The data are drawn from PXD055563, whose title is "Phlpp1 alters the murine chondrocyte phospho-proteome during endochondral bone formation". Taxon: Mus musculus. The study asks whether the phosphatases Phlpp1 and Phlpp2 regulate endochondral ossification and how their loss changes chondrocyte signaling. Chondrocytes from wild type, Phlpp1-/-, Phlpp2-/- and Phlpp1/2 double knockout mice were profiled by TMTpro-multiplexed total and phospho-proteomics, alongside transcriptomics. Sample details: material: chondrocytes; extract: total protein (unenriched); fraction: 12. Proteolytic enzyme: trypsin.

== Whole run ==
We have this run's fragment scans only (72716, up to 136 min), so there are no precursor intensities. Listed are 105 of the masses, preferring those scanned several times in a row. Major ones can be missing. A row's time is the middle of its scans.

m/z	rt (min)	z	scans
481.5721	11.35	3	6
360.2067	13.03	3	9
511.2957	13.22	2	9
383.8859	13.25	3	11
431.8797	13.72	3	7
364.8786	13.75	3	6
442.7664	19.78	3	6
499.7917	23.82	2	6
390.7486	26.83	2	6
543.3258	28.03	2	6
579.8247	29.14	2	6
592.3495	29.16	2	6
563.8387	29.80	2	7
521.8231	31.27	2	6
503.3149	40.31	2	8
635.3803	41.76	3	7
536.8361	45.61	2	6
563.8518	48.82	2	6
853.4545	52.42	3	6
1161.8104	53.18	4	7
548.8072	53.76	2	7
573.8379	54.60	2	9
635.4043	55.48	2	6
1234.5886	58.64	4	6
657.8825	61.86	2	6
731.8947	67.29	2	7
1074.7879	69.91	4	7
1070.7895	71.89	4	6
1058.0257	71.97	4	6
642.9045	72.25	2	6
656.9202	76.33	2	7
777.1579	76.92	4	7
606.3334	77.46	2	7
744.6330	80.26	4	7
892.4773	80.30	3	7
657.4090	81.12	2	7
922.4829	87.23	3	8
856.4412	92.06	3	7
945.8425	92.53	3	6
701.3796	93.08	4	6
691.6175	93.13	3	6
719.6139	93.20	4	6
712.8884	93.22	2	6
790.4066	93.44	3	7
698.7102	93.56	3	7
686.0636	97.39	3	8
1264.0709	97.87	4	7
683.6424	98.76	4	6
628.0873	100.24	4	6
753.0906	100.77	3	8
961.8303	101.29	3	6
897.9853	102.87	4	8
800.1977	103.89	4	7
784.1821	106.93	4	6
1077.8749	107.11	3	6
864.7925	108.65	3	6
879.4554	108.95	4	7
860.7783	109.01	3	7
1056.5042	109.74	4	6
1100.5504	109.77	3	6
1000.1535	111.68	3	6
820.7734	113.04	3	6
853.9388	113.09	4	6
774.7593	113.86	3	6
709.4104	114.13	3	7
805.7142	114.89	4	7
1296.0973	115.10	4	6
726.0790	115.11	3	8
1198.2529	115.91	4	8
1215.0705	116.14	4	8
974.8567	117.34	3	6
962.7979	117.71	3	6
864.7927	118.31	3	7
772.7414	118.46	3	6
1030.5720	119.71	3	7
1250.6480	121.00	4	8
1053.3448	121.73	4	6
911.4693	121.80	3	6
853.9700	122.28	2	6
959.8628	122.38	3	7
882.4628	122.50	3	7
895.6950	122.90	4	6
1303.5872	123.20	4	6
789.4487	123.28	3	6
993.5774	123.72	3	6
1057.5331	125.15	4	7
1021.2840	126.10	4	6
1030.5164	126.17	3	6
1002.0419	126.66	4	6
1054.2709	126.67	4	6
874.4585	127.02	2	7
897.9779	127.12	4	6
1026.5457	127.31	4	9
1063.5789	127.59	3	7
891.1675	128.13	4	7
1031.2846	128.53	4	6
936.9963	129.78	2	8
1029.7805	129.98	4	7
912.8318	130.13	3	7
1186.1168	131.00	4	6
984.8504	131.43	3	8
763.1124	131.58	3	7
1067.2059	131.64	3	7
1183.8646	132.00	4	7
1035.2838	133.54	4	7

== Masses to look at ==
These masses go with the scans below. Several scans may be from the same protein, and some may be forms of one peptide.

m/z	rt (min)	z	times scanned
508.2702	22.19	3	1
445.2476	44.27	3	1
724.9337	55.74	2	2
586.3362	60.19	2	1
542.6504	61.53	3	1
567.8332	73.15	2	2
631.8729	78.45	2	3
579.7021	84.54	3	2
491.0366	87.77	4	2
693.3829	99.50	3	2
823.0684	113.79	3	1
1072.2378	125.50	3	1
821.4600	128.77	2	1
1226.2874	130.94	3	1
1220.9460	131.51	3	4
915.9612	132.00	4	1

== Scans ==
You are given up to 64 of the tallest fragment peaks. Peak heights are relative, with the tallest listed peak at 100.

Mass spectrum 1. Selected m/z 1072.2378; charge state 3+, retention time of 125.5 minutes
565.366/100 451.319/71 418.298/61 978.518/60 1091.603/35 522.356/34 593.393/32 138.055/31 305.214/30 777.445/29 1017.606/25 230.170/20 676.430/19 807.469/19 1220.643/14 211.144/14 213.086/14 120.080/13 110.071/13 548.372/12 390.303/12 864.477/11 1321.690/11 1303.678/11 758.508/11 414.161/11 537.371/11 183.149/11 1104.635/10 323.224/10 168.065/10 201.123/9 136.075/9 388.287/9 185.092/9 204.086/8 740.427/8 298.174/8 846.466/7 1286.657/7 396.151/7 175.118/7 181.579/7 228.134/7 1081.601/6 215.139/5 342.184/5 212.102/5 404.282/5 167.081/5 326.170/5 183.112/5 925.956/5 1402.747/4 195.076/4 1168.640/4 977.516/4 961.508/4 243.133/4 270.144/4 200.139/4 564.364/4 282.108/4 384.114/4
Potential peptides:
- [+304.2071]-LFPDSNLETVLNNDGLSPLMM[+15.9949]AAK[+304.2071]	95%
Explained peaks: 120.080 Imm-F; 167.081 internal SP-H2O; 183.112 internal TV-H2O; 183.149 internal PL-CO; 185.092 internal SP; 200.139 internal NL-CO; 201.123 internal TV; 211.144 internal PL; 213.086 internal PD; 215.139 internal LE-CO; 228.134 internal NL; 243.133 internal LE; 298.174 internal LSP; 305.214 whole tag; 342.184 internal PLM; 390.303 a1; 414.161 internal PDSN; 418.298 b1; 451.319 y1; 522.356 y2; 537.371 a2; 565.366 b2; 593.393 y3; 676.430 y4-CH4SO; 740.427 y4; 777.445 b4; 807.469 y5-CH4SO; 846.466 b5-H2O; 864.477 b5; 978.518 b6; 1017.606 y7-CH4SO; 1081.601 y7; 1091.603 b7; 1104.635 y8-CH4SO; 1168.640 y8; 1220.643 b8; 1303.678 b9-H2O; 1321.690 b9; 1402.747 b10-H2O

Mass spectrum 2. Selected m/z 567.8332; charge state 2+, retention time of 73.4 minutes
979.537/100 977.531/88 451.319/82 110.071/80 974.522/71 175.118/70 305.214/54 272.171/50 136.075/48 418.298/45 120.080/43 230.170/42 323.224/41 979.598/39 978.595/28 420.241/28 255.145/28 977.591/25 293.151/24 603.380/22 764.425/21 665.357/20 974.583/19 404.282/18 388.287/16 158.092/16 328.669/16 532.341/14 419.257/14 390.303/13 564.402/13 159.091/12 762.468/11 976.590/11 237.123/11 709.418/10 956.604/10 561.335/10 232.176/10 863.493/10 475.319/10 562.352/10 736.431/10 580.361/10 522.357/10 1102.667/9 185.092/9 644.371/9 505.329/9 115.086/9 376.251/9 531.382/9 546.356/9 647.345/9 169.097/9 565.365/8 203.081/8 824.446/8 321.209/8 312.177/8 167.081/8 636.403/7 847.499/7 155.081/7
Potential peptides:
- [+304.2071]-WSSVVPR	95%
Explained peaks: 158.092 y1-NH3; 159.091 Imm-W; 175.118 y1; 255.145 y2-NH3; 272.171 y2; 305.214 whole tag; 644.371 y6; 647.345 b3-H2O; 665.357 b3; 736.431 a4; 764.425 b4; 863.493 b5

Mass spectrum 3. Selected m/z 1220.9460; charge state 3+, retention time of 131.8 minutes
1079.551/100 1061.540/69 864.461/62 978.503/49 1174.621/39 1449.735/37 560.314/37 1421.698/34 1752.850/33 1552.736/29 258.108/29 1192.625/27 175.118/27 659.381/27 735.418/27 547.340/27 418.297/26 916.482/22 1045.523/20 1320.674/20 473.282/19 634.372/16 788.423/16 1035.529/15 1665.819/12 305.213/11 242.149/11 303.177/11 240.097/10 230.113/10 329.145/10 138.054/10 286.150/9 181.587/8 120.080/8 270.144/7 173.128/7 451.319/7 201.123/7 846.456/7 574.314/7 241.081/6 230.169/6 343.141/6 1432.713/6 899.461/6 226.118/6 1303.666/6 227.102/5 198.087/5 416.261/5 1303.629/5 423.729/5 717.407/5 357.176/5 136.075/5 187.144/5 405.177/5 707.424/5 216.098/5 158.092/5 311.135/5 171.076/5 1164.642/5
Potential peptides:
- [+304.2071]-LESTENTLQEATSSISLMTQFEQEVSGLQR	99%
Explained peaks: 120.080 Imm-F; 158.092 y1-NH3; 173.128 internal SI-CO; 175.118 y1; 198.087 internal NT-H2O; 201.123 internal SI; 216.098 internal NT; 230.113 internal TQ; 240.097 internal QE-H2O; 242.149 internal LQ; 258.108 internal QE; 286.150 y2-NH3; 303.177 y2; 305.213 whole tag; 311.135 internal QEA-H2O; 329.145 internal QEA; 357.176 internal QEV; 405.177 internal QFE; 416.261 y3; 418.297 b1; 473.282 y4; 547.340 b2; 560.314 y5; 634.372 b3; 659.381 y6; 707.424 a4; 717.407 b4-H2O; 735.418 b4; 788.423 y7; 846.456 b5-H2O; 864.461 b5; 899.461 y8-NH3; 916.482 y8; 978.503 b6; 1045.523 y9; 1061.540 b7-H2O; 1079.551 b7; 1164.642 a8; 1174.621 b8-H2O; 1192.625 b8; 1303.629 y11-NH3; 1303.666 b9-NH3; 1421.698 y12; 1432.713 b10-NH3; 1449.735 b10; 1552.736 y13; 1665.819 y14; 1752.850 y15

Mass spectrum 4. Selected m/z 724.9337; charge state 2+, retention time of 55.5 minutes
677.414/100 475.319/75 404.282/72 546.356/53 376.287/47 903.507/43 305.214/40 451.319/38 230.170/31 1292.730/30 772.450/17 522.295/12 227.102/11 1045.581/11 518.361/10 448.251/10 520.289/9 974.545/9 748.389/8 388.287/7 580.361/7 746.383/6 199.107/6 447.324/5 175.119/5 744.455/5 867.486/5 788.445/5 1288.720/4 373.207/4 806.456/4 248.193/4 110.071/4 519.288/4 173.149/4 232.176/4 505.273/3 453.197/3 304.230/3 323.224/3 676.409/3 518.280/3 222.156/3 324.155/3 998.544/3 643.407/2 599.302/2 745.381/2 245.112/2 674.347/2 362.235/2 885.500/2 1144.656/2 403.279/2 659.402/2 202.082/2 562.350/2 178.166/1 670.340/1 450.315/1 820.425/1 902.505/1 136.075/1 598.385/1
Potential peptides:
- [+304.2071]-VAAPEPEK[+304.2071]	99%
Explained peaks: 199.107 internal PE-CO; 227.102 internal PE; 305.214 whole tag; 324.155 internal PEP; 376.287 a1; 404.282 b1; 447.324 a2; 451.319 y1; 453.197 internal PEPE; 475.319 b2; 518.361 a3; 546.356 b3; 562.350 y2-H2O; 580.361 y2; 643.407 b4; 659.402 y3-H2O; 677.414 y3; 744.455 a5; 772.450 b5; 788.445 y4-H2O; 806.456 y4; 885.500 y5-H2O; 903.507 y5; 974.545 y6; 998.544 b7; 1045.581 y7

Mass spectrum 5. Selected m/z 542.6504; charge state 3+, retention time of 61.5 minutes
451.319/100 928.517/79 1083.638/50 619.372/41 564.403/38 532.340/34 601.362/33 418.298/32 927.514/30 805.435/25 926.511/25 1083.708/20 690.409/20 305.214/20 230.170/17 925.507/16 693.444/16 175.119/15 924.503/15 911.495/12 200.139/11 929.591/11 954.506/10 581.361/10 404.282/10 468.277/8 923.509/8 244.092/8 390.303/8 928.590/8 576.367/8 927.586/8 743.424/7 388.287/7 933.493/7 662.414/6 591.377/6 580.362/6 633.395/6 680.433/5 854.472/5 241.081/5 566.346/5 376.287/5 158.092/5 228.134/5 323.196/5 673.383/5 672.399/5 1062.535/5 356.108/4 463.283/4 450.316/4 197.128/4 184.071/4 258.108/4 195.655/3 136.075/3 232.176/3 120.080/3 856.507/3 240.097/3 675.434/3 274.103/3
Potential peptides:
- [+304.2071]-INSADQEIK[+304.2071]	99%
Explained peaks: 240.097 internal QE-H2O; 244.092 internal DQ; 258.108 internal QE; 274.103 internal SAD; 305.214 whole tag; 390.303 a1; 418.298 b1; 451.319 y1; 532.340 b2; 564.403 y2; 591.377 a3; 601.362 b3-H2O; 619.372 b3; 662.414 a4; 672.399 b4-H2O; 673.383 b4-NH3; 675.434 y3-H2O; 690.409 b4; 693.444 y3; 805.435 b5; 933.493 b6; 1062.535 b7

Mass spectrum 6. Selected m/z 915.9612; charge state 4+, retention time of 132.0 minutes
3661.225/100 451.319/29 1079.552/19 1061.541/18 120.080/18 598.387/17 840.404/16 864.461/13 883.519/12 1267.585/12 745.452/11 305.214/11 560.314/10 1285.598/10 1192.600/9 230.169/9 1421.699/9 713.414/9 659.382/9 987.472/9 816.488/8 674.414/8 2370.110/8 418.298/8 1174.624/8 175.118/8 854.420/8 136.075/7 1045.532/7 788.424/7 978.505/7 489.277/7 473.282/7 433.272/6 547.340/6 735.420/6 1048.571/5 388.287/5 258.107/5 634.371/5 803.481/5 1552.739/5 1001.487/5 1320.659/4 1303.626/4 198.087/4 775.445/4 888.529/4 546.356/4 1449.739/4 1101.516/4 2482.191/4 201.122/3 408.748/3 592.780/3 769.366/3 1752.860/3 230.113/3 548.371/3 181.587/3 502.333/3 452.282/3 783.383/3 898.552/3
Same neutral mass as scan 3, in a different charge state and at about the same time. The peaks in common include scan 3's y4, y5, y6, y7, y9, y12, y13 and y15.
Potential peptides:
- [+304.2071]-LESTENTLQEATSSISLMTQFEQEVSGLQR	99%
Explained peaks: 120.080 Imm-F; 175.118 y1; 305.214 whole tag; 418.298 b1; 473.282 y4; 547.340 b2; 560.314 y5; 634.371 b3; 659.382 y6; 735.420 b4; 788.424 y7; 864.461 b5; 978.505 b6; 1045.532 y9; 1061.541 b7-H2O; 1079.552 b7; 1174.624 b8-H2O; 1192.600 y10; 1303.626 y11-NH3; 1320.659 y11; 1421.699 y12; 1449.739 b10; 1552.739 y13; 1752.860 y15

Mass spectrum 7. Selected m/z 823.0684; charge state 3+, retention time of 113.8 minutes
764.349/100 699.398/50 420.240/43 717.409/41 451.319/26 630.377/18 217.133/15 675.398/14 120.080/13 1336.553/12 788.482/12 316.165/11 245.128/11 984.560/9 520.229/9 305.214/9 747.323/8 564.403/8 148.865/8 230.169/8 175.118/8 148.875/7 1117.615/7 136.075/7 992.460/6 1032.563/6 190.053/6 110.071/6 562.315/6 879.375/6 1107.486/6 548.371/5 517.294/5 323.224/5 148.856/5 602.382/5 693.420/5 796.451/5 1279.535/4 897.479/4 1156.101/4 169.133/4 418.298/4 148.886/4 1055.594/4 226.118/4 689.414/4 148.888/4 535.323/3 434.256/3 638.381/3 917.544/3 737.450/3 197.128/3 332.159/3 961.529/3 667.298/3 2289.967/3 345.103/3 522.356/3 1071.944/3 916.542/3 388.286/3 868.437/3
Potential peptides:
- [+304.2071]-DPLSPFAVGGDDLDPFGC[+57.0215]QR	99%
Explained peaks: 120.080 Imm-F; 175.118 y1; 217.133 internal PF-CO; 245.128 internal PF; 305.214 whole tag; 316.165 internal PFA; 332.159 internal SPF; 345.103 internal GGDD; 420.240 b1; 517.294 b2; 520.229 y4; 602.382 a3; 630.377 b3; 667.298 y5; 689.414 a4; 699.398 b4-H2O; 717.409 b4; 747.323 y6-NH3; 764.349 y6; 796.451 b5-H2O; 879.375 y7; 961.529 b6; 992.460 y8; 1032.563 b7; 1107.486 y9; 1279.535 y11; 1336.553 y12
Further peaks fit a co-eluting peptide: [+304.2071]-EQLLQSNPVLEAFGNAK[+304.2071], charge 3, m/z 822.80; its peaks: 451.319 y1; 522.356 y2; 562.315 b2; 675.398 b3; 693.420 y4; 788.482 b4; 916.542 b5; 1117.615 b7

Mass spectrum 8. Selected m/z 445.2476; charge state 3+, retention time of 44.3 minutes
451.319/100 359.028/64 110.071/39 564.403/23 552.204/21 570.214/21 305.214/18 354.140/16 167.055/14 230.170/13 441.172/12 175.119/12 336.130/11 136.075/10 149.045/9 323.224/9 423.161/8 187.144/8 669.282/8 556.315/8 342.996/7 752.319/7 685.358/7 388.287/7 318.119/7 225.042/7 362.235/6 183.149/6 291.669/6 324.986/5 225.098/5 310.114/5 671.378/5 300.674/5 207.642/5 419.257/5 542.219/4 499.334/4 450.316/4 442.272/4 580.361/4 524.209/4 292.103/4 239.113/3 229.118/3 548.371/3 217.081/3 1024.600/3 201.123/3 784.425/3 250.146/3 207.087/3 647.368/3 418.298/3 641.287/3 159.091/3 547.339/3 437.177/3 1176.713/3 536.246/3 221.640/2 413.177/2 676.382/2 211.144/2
Potential peptides:
- DTHSEVTLK[+304.2071]	99%
Explained peaks: 110.071 Imm-H; 201.123 internal VT; 207.087 internal HS-H2O; 217.081 b2; 225.098 internal HS; 229.118 internal EV; 239.113 internal TH; 305.214 whole tag; 336.130 b3-H2O; 354.140 b3; 413.177 a4; 423.161 b4-H2O; 441.172 b4; 451.319 y1; 542.219 a5; 552.204 b5-H2O; 564.403 y2; 570.214 b5; 641.287 a6; 669.282 b6; 752.319 b7-H2O

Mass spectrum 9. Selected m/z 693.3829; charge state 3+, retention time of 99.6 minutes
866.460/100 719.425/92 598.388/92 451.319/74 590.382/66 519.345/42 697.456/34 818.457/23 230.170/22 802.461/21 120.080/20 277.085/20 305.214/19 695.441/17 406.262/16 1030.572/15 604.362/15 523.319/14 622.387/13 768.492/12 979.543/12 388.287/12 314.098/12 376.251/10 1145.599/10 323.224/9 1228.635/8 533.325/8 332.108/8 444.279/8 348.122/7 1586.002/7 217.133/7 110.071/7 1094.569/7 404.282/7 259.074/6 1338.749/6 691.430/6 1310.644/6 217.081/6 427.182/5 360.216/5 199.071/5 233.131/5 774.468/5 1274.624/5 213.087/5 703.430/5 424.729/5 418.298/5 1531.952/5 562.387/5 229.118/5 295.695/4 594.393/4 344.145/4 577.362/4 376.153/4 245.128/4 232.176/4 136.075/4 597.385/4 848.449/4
Potential peptides:
- [+304.2071]-TLAEM[+15.9949]IDDTAVFK[+304.2071]	99%
Explained peaks: 120.080 Imm-F; 199.071 internal DT-H2O; 217.081 internal DT; 229.118 internal ID; 259.074 internal EM[+15.9949]-H2O; 277.085 internal EM[+15.9949]; 305.214 whole tag; 314.098 internal DDT-H2O; 332.108 internal DDT; 344.145 internal IDD; 348.122 internal AEM[+15.9949]; 376.153 internal M[+15.9949]ID; 406.262 b1; 451.319 y1; 519.345 b2; 562.387 a3; 590.382 b3; 598.388 y2; 691.430 a4; 697.456 y3; 719.425 b4; 768.492 y4; 802.461 b5-CH4SO; 848.449 b5-H2O; 866.460 b5; 979.543 b6; 1030.572 b7-CH4SO; 1094.569 b7; 1145.599 b8-CH4SO; 1310.644 b9

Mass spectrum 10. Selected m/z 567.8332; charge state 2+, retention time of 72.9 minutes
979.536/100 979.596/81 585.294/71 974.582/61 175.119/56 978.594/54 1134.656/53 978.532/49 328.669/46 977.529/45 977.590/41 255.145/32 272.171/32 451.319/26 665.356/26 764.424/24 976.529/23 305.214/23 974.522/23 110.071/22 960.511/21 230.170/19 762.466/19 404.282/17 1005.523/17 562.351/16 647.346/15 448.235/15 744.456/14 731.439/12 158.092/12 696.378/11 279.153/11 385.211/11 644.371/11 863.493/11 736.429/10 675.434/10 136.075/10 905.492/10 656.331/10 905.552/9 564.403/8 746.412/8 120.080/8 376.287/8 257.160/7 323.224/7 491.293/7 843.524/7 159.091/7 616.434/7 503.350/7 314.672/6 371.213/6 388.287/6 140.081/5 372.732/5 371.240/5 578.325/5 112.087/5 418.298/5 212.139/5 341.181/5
Same precursor as scan 2. Recurring here: scan 2's b3, b4, b5, y1, y2 and y6.
Potential peptides:
- [+304.2071]-WSSVVPR	99%
Explained peaks: 112.087 Imm-R-NH3; 158.092 y1-NH3; 159.091 Imm-W; 175.119 y1; 255.145 y2-NH3; 272.171 y2; 305.214 whole tag; 371.240 y3; 491.293 b1; 578.325 b2; 644.371 y6; 647.346 b3-H2O; 665.356 b3; 736.429 a4; 746.412 b4-H2O; 764.424 b4; 863.493 b5; 1134.656 prec

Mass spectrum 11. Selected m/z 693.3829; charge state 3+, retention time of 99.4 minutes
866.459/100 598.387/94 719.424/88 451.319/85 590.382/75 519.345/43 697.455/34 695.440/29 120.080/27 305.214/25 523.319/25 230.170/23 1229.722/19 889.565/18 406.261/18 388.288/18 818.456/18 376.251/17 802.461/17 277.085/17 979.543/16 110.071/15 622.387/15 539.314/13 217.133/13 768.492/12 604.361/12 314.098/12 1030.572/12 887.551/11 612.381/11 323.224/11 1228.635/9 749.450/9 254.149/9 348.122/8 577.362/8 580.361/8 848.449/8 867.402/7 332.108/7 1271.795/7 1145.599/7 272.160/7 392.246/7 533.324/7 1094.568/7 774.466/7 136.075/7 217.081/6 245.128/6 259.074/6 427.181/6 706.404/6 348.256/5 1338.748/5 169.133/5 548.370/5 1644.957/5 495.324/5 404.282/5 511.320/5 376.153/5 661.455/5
The same precursor as scan 9 and at about the same time. Shared peaks include scan 9's b4, b5, b6, b7, y1, y2, y3 and y4.
Potential peptides:
- [+304.2071]-TLAEM[+15.9949]IDDTAVFK[+304.2071]	99%
Explained peaks: 120.080 Imm-F; 217.081 internal DT; 254.149 internal TAV-H2O; 259.074 internal EM[+15.9949]-H2O; 272.160 internal TAV; 277.085 internal EM[+15.9949]; 305.214 whole tag; 314.098 internal DDT-H2O; 332.108 internal DDT; 348.122 internal AEM[+15.9949]; 376.153 internal M[+15.9949]ID; 406.261 b1; 451.319 y1; 519.345 b2; 590.382 b3; 598.387 y2; 697.455 y3; 719.424 b4; 768.492 y4; 802.461 b5-CH4SO; 848.449 b5-H2O; 866.459 b5; 979.543 b6; 1030.572 b7-CH4SO; 1094.568 b7; 1145.599 b8-CH4SO

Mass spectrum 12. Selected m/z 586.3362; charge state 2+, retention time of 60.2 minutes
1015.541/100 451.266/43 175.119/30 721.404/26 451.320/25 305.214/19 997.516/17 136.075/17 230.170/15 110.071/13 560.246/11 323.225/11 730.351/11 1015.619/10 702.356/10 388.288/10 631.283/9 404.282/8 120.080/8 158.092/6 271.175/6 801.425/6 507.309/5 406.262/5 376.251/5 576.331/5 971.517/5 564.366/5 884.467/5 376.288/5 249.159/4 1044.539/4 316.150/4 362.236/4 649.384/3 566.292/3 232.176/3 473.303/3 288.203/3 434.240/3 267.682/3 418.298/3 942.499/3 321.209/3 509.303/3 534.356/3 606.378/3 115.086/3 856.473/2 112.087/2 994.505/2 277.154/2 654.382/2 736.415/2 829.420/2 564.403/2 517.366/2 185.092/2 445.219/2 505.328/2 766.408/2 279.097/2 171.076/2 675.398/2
Potential peptides:
- [+304.2071]-TTVDYLR	99%
Explained peaks: 112.087 Imm-R-NH3; 136.075 Imm-Y; 158.092 y1-NH3; 175.119 y1; 271.175 y2-NH3; 288.203 y2; 305.214 whole tag; 316.150 internal TVD; 406.262 b1; 434.240 y3-NH3; 451.266 y3; 507.309 b2; 566.292 y4; 606.378 b3; 721.404 b4; 766.408 y6; 856.473 a5; 884.467 b5

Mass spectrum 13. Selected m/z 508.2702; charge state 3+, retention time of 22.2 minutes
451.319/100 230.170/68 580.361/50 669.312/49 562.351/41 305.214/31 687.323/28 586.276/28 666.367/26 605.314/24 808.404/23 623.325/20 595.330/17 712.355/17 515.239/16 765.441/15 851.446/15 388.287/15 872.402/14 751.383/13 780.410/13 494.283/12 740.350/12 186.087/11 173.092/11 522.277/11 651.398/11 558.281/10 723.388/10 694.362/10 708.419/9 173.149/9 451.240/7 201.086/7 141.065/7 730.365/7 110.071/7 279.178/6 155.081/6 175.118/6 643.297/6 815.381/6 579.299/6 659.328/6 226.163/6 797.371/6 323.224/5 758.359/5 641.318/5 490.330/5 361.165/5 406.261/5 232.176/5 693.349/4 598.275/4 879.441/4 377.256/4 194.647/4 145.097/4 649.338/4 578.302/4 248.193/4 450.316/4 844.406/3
Potential peptides:
- RM[+15.9949]GPGATAGGAEK[+304.2071]	75%
- RMGP[+15.9949]GATAGGAEK[+304.2071]	25%
The fragments leave the site open.
Explained peaks for the leading candidate: 145.097 internal AT-CO; 155.081 internal GP; 173.092 internal AT; 186.087 internal AGG; 201.086 internal AE; 226.163 y1++; 305.214 whole tag; 361.165 b3; 451.240 b5-CH4SO; 451.319 y1; 515.239 b5; 522.277 b6-CH4SO; 558.281 a6; 562.351 y2-H2O; 580.361 y2; 586.276 b6; 623.325 b7-CH4SO; 651.398 y3; 659.328 a7; 669.312 b7-H2O; 687.323 b7; 694.362 b8-CH4SO; 708.419 y4; 730.365 a8; 740.350 b8-H2O; 751.383 b9-CH4SO; 758.359 b8; 765.441 y5; 797.371 b9-H2O; 808.404 b10-CH4SO; 815.381 b9; 844.406 a10; 872.402 b10; 879.441 b11-CH4SO

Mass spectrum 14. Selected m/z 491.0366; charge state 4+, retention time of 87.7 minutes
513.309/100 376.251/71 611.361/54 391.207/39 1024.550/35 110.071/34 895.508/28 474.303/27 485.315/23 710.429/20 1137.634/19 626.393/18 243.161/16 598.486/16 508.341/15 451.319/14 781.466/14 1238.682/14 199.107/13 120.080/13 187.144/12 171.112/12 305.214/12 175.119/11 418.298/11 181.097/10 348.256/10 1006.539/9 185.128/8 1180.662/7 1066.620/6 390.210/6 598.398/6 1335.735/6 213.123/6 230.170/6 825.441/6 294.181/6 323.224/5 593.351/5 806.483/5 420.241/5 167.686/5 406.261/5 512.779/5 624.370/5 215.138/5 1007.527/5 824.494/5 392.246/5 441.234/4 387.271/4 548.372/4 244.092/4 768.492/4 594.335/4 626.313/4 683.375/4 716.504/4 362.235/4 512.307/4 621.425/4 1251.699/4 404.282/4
Potential peptides:
- [+304.2071]-AHLPTIENAVHSVLR	99%
Explained peaks: 110.071 Imm-H; 171.112 internal AV; 175.119 y1; 181.097 internal PT-H2O; 187.144 internal TI-CO; 199.107 internal PT; 215.138 internal TI; 244.092 internal EN; 305.214 whole tag; 348.256 a1; 376.251 b1; 387.271 y3; 441.234 internal PTIE; 474.303 y4; 485.315 a2; 512.779 y9++; 513.309 b2; 593.351 y5-H2O; 594.335 y5-NH3; 598.398 a3; 611.361 y5; 626.313 internal PTIENA; 626.393 b3; 710.429 y6; 781.466 y7; 806.483 b5-H2O; 824.494 b5; 895.508 y8; 1006.539 y9-H2O; 1007.527 y9-NH3; 1024.550 y9; 1066.620 b7; 1137.634 y10; 1180.662 b8; 1238.682 y11; 1251.699 b9; 1335.735 y12

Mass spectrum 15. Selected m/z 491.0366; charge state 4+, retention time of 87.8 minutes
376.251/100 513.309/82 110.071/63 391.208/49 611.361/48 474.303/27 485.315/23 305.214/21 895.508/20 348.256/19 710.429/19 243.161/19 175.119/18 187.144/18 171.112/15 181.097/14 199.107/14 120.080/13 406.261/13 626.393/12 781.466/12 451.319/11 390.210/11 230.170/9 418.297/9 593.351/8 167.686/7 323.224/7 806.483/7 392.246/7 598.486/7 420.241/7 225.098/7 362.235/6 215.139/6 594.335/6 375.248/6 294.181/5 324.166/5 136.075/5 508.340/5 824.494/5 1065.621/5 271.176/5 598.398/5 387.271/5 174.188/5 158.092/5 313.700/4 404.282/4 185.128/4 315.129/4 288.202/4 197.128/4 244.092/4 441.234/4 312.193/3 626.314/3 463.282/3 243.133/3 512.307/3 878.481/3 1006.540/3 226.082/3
Same precursor as scan 14 and at about the same time. Shared peaks include scan 14's b5, y1, y3, y4, y5, y6, y7 and y8.
Potential peptides:
- [+304.2071]-AHLPTIENAVHSVLR	99%
Explained peaks: 110.071 Imm-H; 158.092 y1-NH3; 171.112 internal AV; 175.119 y1; 181.097 internal PT-H2O; 187.144 internal TI-CO; 197.128 internal TI-H2O; 199.107 internal PT; 215.139 internal TI; 225.098 internal HS; 226.082 internal EN-H2O; 243.133 internal IE; 244.092 internal EN; 271.176 y2-NH3; 288.202 y2; 294.181 internal LPT-H2O; 305.214 whole tag; 312.193 internal LPT; 313.700 b3++; 315.129 internal ENA; 324.166 internal VHS; 348.256 a1; 376.251 b1; 387.271 y3; 441.234 internal PTIE; 474.303 y4; 485.315 a2; 513.309 b2; 593.351 y5-H2O; 594.335 y5-NH3; 598.398 a3; 611.361 y5; 626.314 internal PTIENA; 626.393 b3; 710.429 y6; 781.466 y7; 806.483 b5-H2O; 824.494 b5; 878.481 y8-NH3; 895.508 y8; 1006.540 y9-H2O

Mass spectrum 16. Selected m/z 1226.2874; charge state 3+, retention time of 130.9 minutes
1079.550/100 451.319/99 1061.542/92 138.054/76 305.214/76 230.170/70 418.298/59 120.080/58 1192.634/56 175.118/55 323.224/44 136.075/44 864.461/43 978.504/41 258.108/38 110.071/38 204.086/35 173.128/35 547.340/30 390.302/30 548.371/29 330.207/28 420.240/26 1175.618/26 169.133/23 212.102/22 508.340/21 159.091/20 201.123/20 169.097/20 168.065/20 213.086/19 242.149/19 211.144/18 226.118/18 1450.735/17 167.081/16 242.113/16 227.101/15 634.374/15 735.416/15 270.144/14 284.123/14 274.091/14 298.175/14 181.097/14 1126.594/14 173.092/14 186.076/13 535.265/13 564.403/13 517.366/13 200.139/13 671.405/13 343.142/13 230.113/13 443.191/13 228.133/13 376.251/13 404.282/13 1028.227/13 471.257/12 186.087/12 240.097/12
Against scan 3, the neutral mass is about 16.02 Da heavier. Recurring here: that scan's b2, b3, b4, b5, b6, b7, b8 and y1.
Potential peptides:
- [+304.2071]-LESTENTLQEATSSISLM[+15.9949]TQFEQEVSGLQR	90%
Explained peaks: 120.080 Imm-F; 175.118 y1; 305.214 whole tag; 390.302 a1; 418.298 b1; 547.340 b2; 634.374 b3; 735.416 b4; 864.461 b5; 978.504 b6; 1061.542 b7-H2O; 1079.550 b7; 1175.618 b8-NH3; 1192.634 b8

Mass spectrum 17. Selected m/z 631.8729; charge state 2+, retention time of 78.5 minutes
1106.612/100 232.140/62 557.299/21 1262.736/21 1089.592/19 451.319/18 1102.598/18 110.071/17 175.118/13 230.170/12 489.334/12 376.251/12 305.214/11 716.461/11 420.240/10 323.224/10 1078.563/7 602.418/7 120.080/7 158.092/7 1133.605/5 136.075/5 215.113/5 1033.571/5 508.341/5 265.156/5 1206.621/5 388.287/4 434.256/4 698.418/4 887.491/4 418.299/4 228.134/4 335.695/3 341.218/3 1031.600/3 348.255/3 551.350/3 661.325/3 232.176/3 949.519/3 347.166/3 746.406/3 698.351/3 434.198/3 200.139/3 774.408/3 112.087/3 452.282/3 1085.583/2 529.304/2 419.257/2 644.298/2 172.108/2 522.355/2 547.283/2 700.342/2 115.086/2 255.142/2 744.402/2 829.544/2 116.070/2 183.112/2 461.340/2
Potential peptides:
- [+304.2071]-ALLNLSN[+0.9840]GR	99%
Explained peaks: 112.087 Imm-R-NH3; 158.092 y1-NH3; 175.118 y1; 215.113 y2-NH3; 232.140 y2; 305.214 whole tag; 341.218 internal LLN; 347.166 y3; 348.255 a1; 376.251 b1; 434.198 y4; 461.340 a2; 489.334 b2; 547.283 y5; 602.418 b3; 644.298 y6-NH3; 661.325 y6; 716.461 b4; 774.408 y7; 829.544 b5; 887.491 y8; 1031.600 b7; 1262.736 prec

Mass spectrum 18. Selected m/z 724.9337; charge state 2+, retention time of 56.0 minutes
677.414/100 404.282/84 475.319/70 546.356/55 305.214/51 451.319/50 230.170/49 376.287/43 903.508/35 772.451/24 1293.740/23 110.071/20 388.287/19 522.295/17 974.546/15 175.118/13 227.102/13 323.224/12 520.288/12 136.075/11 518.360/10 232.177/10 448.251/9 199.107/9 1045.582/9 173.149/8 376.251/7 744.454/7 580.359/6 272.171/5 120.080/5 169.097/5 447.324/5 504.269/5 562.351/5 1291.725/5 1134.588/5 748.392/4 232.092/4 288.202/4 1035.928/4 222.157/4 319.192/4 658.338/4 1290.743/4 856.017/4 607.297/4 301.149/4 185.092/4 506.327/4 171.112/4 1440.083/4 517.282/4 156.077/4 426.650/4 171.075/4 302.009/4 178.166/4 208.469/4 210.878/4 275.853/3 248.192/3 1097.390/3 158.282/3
The same precursor as scan 4. The peaks in common include that scan's b3, b5, y1, y2, y3, y5, y6 and y7.
Potential peptides:
- [+304.2071]-VAAPEPEK[+304.2071]	99%
Explained peaks: 169.097 internal AP; 199.107 internal PE-CO; 227.102 internal PE; 305.214 whole tag; 376.287 a1; 404.282 b1; 447.324 a2; 451.319 y1; 475.319 b2; 518.360 a3; 546.356 b3; 562.351 y2-H2O; 580.359 y2; 677.414 y3; 744.454 a5; 772.451 b5; 903.508 y5; 974.546 y6; 1045.582 y7

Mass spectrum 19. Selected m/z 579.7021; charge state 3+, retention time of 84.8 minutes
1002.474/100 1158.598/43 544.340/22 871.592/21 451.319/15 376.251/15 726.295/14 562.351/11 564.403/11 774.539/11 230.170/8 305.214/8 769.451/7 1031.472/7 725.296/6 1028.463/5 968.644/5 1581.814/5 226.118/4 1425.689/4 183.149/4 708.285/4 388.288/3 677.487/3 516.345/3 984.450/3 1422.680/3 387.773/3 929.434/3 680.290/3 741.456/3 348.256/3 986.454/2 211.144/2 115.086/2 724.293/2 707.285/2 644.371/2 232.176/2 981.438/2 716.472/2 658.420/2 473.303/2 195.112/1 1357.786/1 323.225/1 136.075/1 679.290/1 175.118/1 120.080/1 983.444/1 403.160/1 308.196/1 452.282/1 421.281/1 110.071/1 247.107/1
Potential peptides:
- [+304.2071]-APAPQPPPILK[+304.2071]	99%
Explained peaks: 305.214 whole tag; 308.196 internal PPI; 348.256 a1; 376.251 b1; 387.773 y4++; 421.281 internal PPIL; 451.319 y1; 473.303 b2; 516.345 a3; 544.340 b3; 564.403 y2; 677.487 y3; 741.456 a5; 769.451 b5; 774.539 y4; 871.592 y5; 968.644 y6

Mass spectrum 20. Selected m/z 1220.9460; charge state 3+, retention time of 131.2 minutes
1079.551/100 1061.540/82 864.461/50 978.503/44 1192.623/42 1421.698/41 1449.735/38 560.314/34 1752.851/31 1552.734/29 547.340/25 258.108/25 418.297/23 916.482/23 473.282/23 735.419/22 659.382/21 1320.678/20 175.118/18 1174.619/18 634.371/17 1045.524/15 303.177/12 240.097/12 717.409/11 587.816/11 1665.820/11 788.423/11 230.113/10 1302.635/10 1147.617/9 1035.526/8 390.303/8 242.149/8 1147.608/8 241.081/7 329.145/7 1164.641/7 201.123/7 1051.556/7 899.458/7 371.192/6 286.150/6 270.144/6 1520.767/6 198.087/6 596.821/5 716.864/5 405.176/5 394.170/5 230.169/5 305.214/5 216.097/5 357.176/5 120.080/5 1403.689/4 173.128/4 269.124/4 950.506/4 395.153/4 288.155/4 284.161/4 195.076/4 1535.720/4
Same precursor as scan 3. The peaks in common include that scan's y6, y7, y8, y9, y12, y13, y14 and y15.
Potential peptides:
- [+304.2071]-LESTENTLQEATSSISLMTQFEQEVSGLQR	99%
Explained peaks: 120.080 Imm-F; 173.128 internal SI-CO; 175.118 y1; 198.087 internal NT-H2O; 201.123 internal SI; 216.097 internal NT; 230.113 internal TQ; 240.097 internal QE-H2O; 242.149 internal LQ; 258.108 internal QE; 270.144 internal SSI-H2O; 286.150 y2-NH3; 288.155 internal SSI; 303.177 y2; 305.214 whole tag; 329.145 internal QEA; 357.176 internal QEV; 371.192 internal LQE; 390.303 a1; 405.176 internal QFE; 418.297 b1; 473.282 y4; 547.340 b2; 560.314 y5; 634.371 b3; 659.382 y6; 717.409 b4-H2O; 735.419 b4; 788.423 y7; 864.461 b5; 899.458 y8-NH3; 916.482 y8; 950.506 a6; 978.503 b6; 1045.524 y9; 1051.556 a7; 1061.540 b7-H2O; 1079.551 b7; 1174.619 b8-H2O; 1302.635 y11-H2O; 1403.689 y12-H2O; 1421.698 y12; 1449.735 b10; 1520.767 b11; 1535.720 y13-NH3; 1552.734 y13; 1665.820 y14; 1752.851 y15

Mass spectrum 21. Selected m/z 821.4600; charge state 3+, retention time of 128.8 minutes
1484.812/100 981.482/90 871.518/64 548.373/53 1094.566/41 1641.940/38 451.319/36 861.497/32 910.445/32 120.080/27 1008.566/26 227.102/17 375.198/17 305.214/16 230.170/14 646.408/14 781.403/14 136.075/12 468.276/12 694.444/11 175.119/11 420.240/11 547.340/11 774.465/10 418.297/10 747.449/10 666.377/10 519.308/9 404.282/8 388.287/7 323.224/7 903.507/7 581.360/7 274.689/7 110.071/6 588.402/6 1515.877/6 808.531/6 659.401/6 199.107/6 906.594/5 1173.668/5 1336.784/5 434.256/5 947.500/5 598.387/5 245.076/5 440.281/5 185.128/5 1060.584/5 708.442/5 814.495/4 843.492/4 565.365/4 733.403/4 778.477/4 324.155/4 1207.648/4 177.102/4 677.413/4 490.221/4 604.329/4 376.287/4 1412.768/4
Potential peptides:
- [+304.2071]-N[+0.9840]VFDEAILAALEPPEPK[+304.2071]	99%
Explained peaks: 120.080 Imm-F; 185.128 internal AI; 199.107 internal EP-CO; 227.102 internal EP; 245.076 internal DE; 274.689 y2++; 305.214 whole tag; 324.155 internal EPP; 420.240 b1; 451.319 y1; 519.308 b2; 548.373 y2; 659.401 y3-H2O; 666.377 b3; 677.413 y3; 774.465 y4; 781.403 b4; 871.518 y5; 910.445 b5; 981.482 b6; 1094.566 b7; 1207.648 b8

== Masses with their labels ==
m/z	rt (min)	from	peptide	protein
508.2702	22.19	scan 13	RM[+15.9949]GPGATAGGAEK[+304.2071] (site uncertain)	Rab1a
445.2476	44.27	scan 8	DTHSEVTLK[+304.2071]	Ikbip
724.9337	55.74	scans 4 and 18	[+304.2071]-VAAPEPEK[+304.2071]	Ikbip
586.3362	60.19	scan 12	[+304.2071]-TTVDYLR	Trpv4
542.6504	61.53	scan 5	[+304.2071]-INSADQEIK[+304.2071]	Ikbip
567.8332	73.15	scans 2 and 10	[+304.2071]-WSSVVPR	Trpv4
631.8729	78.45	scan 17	[+304.2071]-ALLNLSN[+0.9840]GR	Trpv4
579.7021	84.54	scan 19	[+304.2071]-APAPQPPPILK[+304.2071]	Trpv4
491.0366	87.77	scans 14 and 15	[+304.2071]-AHLPTIENAVHSVLR	a variant or close relative of Ikbip
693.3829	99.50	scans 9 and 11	[+304.2071]-TLAEM[+15.9949]IDDTAVFK[+304.2071]	Ikbip
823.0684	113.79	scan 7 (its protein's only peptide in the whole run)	[+304.2071]-DPLSPFAVGGDDLDPFGC[+57.0215]QR	Psmf1 (rests on one peptide)
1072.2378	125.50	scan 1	[+304.2071]-LFPDSNLETVLNNDGLSPLMM[+15.9949]AAK[+304.2071]	Trpv4
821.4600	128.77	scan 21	[+304.2071]-N[+0.9840]VFDEAILAALEPPEPK[+304.2071]	Cdc42
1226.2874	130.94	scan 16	[+304.2071]-LESTENTLQEATSSISLM[+15.9949]TQFEQEVSGLQR	Ikbip
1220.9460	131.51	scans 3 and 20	[+304.2071]-LESTENTLQEATSSISLMTQFEQEVSGLQR	Ikbip
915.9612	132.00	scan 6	[+304.2071]-LESTENTLQEATSSISLMTQFEQEVSGLQR	Ikbip

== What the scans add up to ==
- Scans 1, 2, 10, 12, 17 and 19: 5 peptides of Transient receptor potential cation channel subfamily V member 4 (Trpv4, Q9EPK8). These scans cover residues 137-147, 198-206, 356-379, 504-510 and 822-828 of its 871 residues.
- Scans 3, 4, 5, 6, 8, 9, 11, 14, 15, 16, 18 and 20: 6 peptides of Inhibitor of nuclear factor kappa-B kinase-interacting protein (Ikbip, Q9DBZ1) or of its close relatives.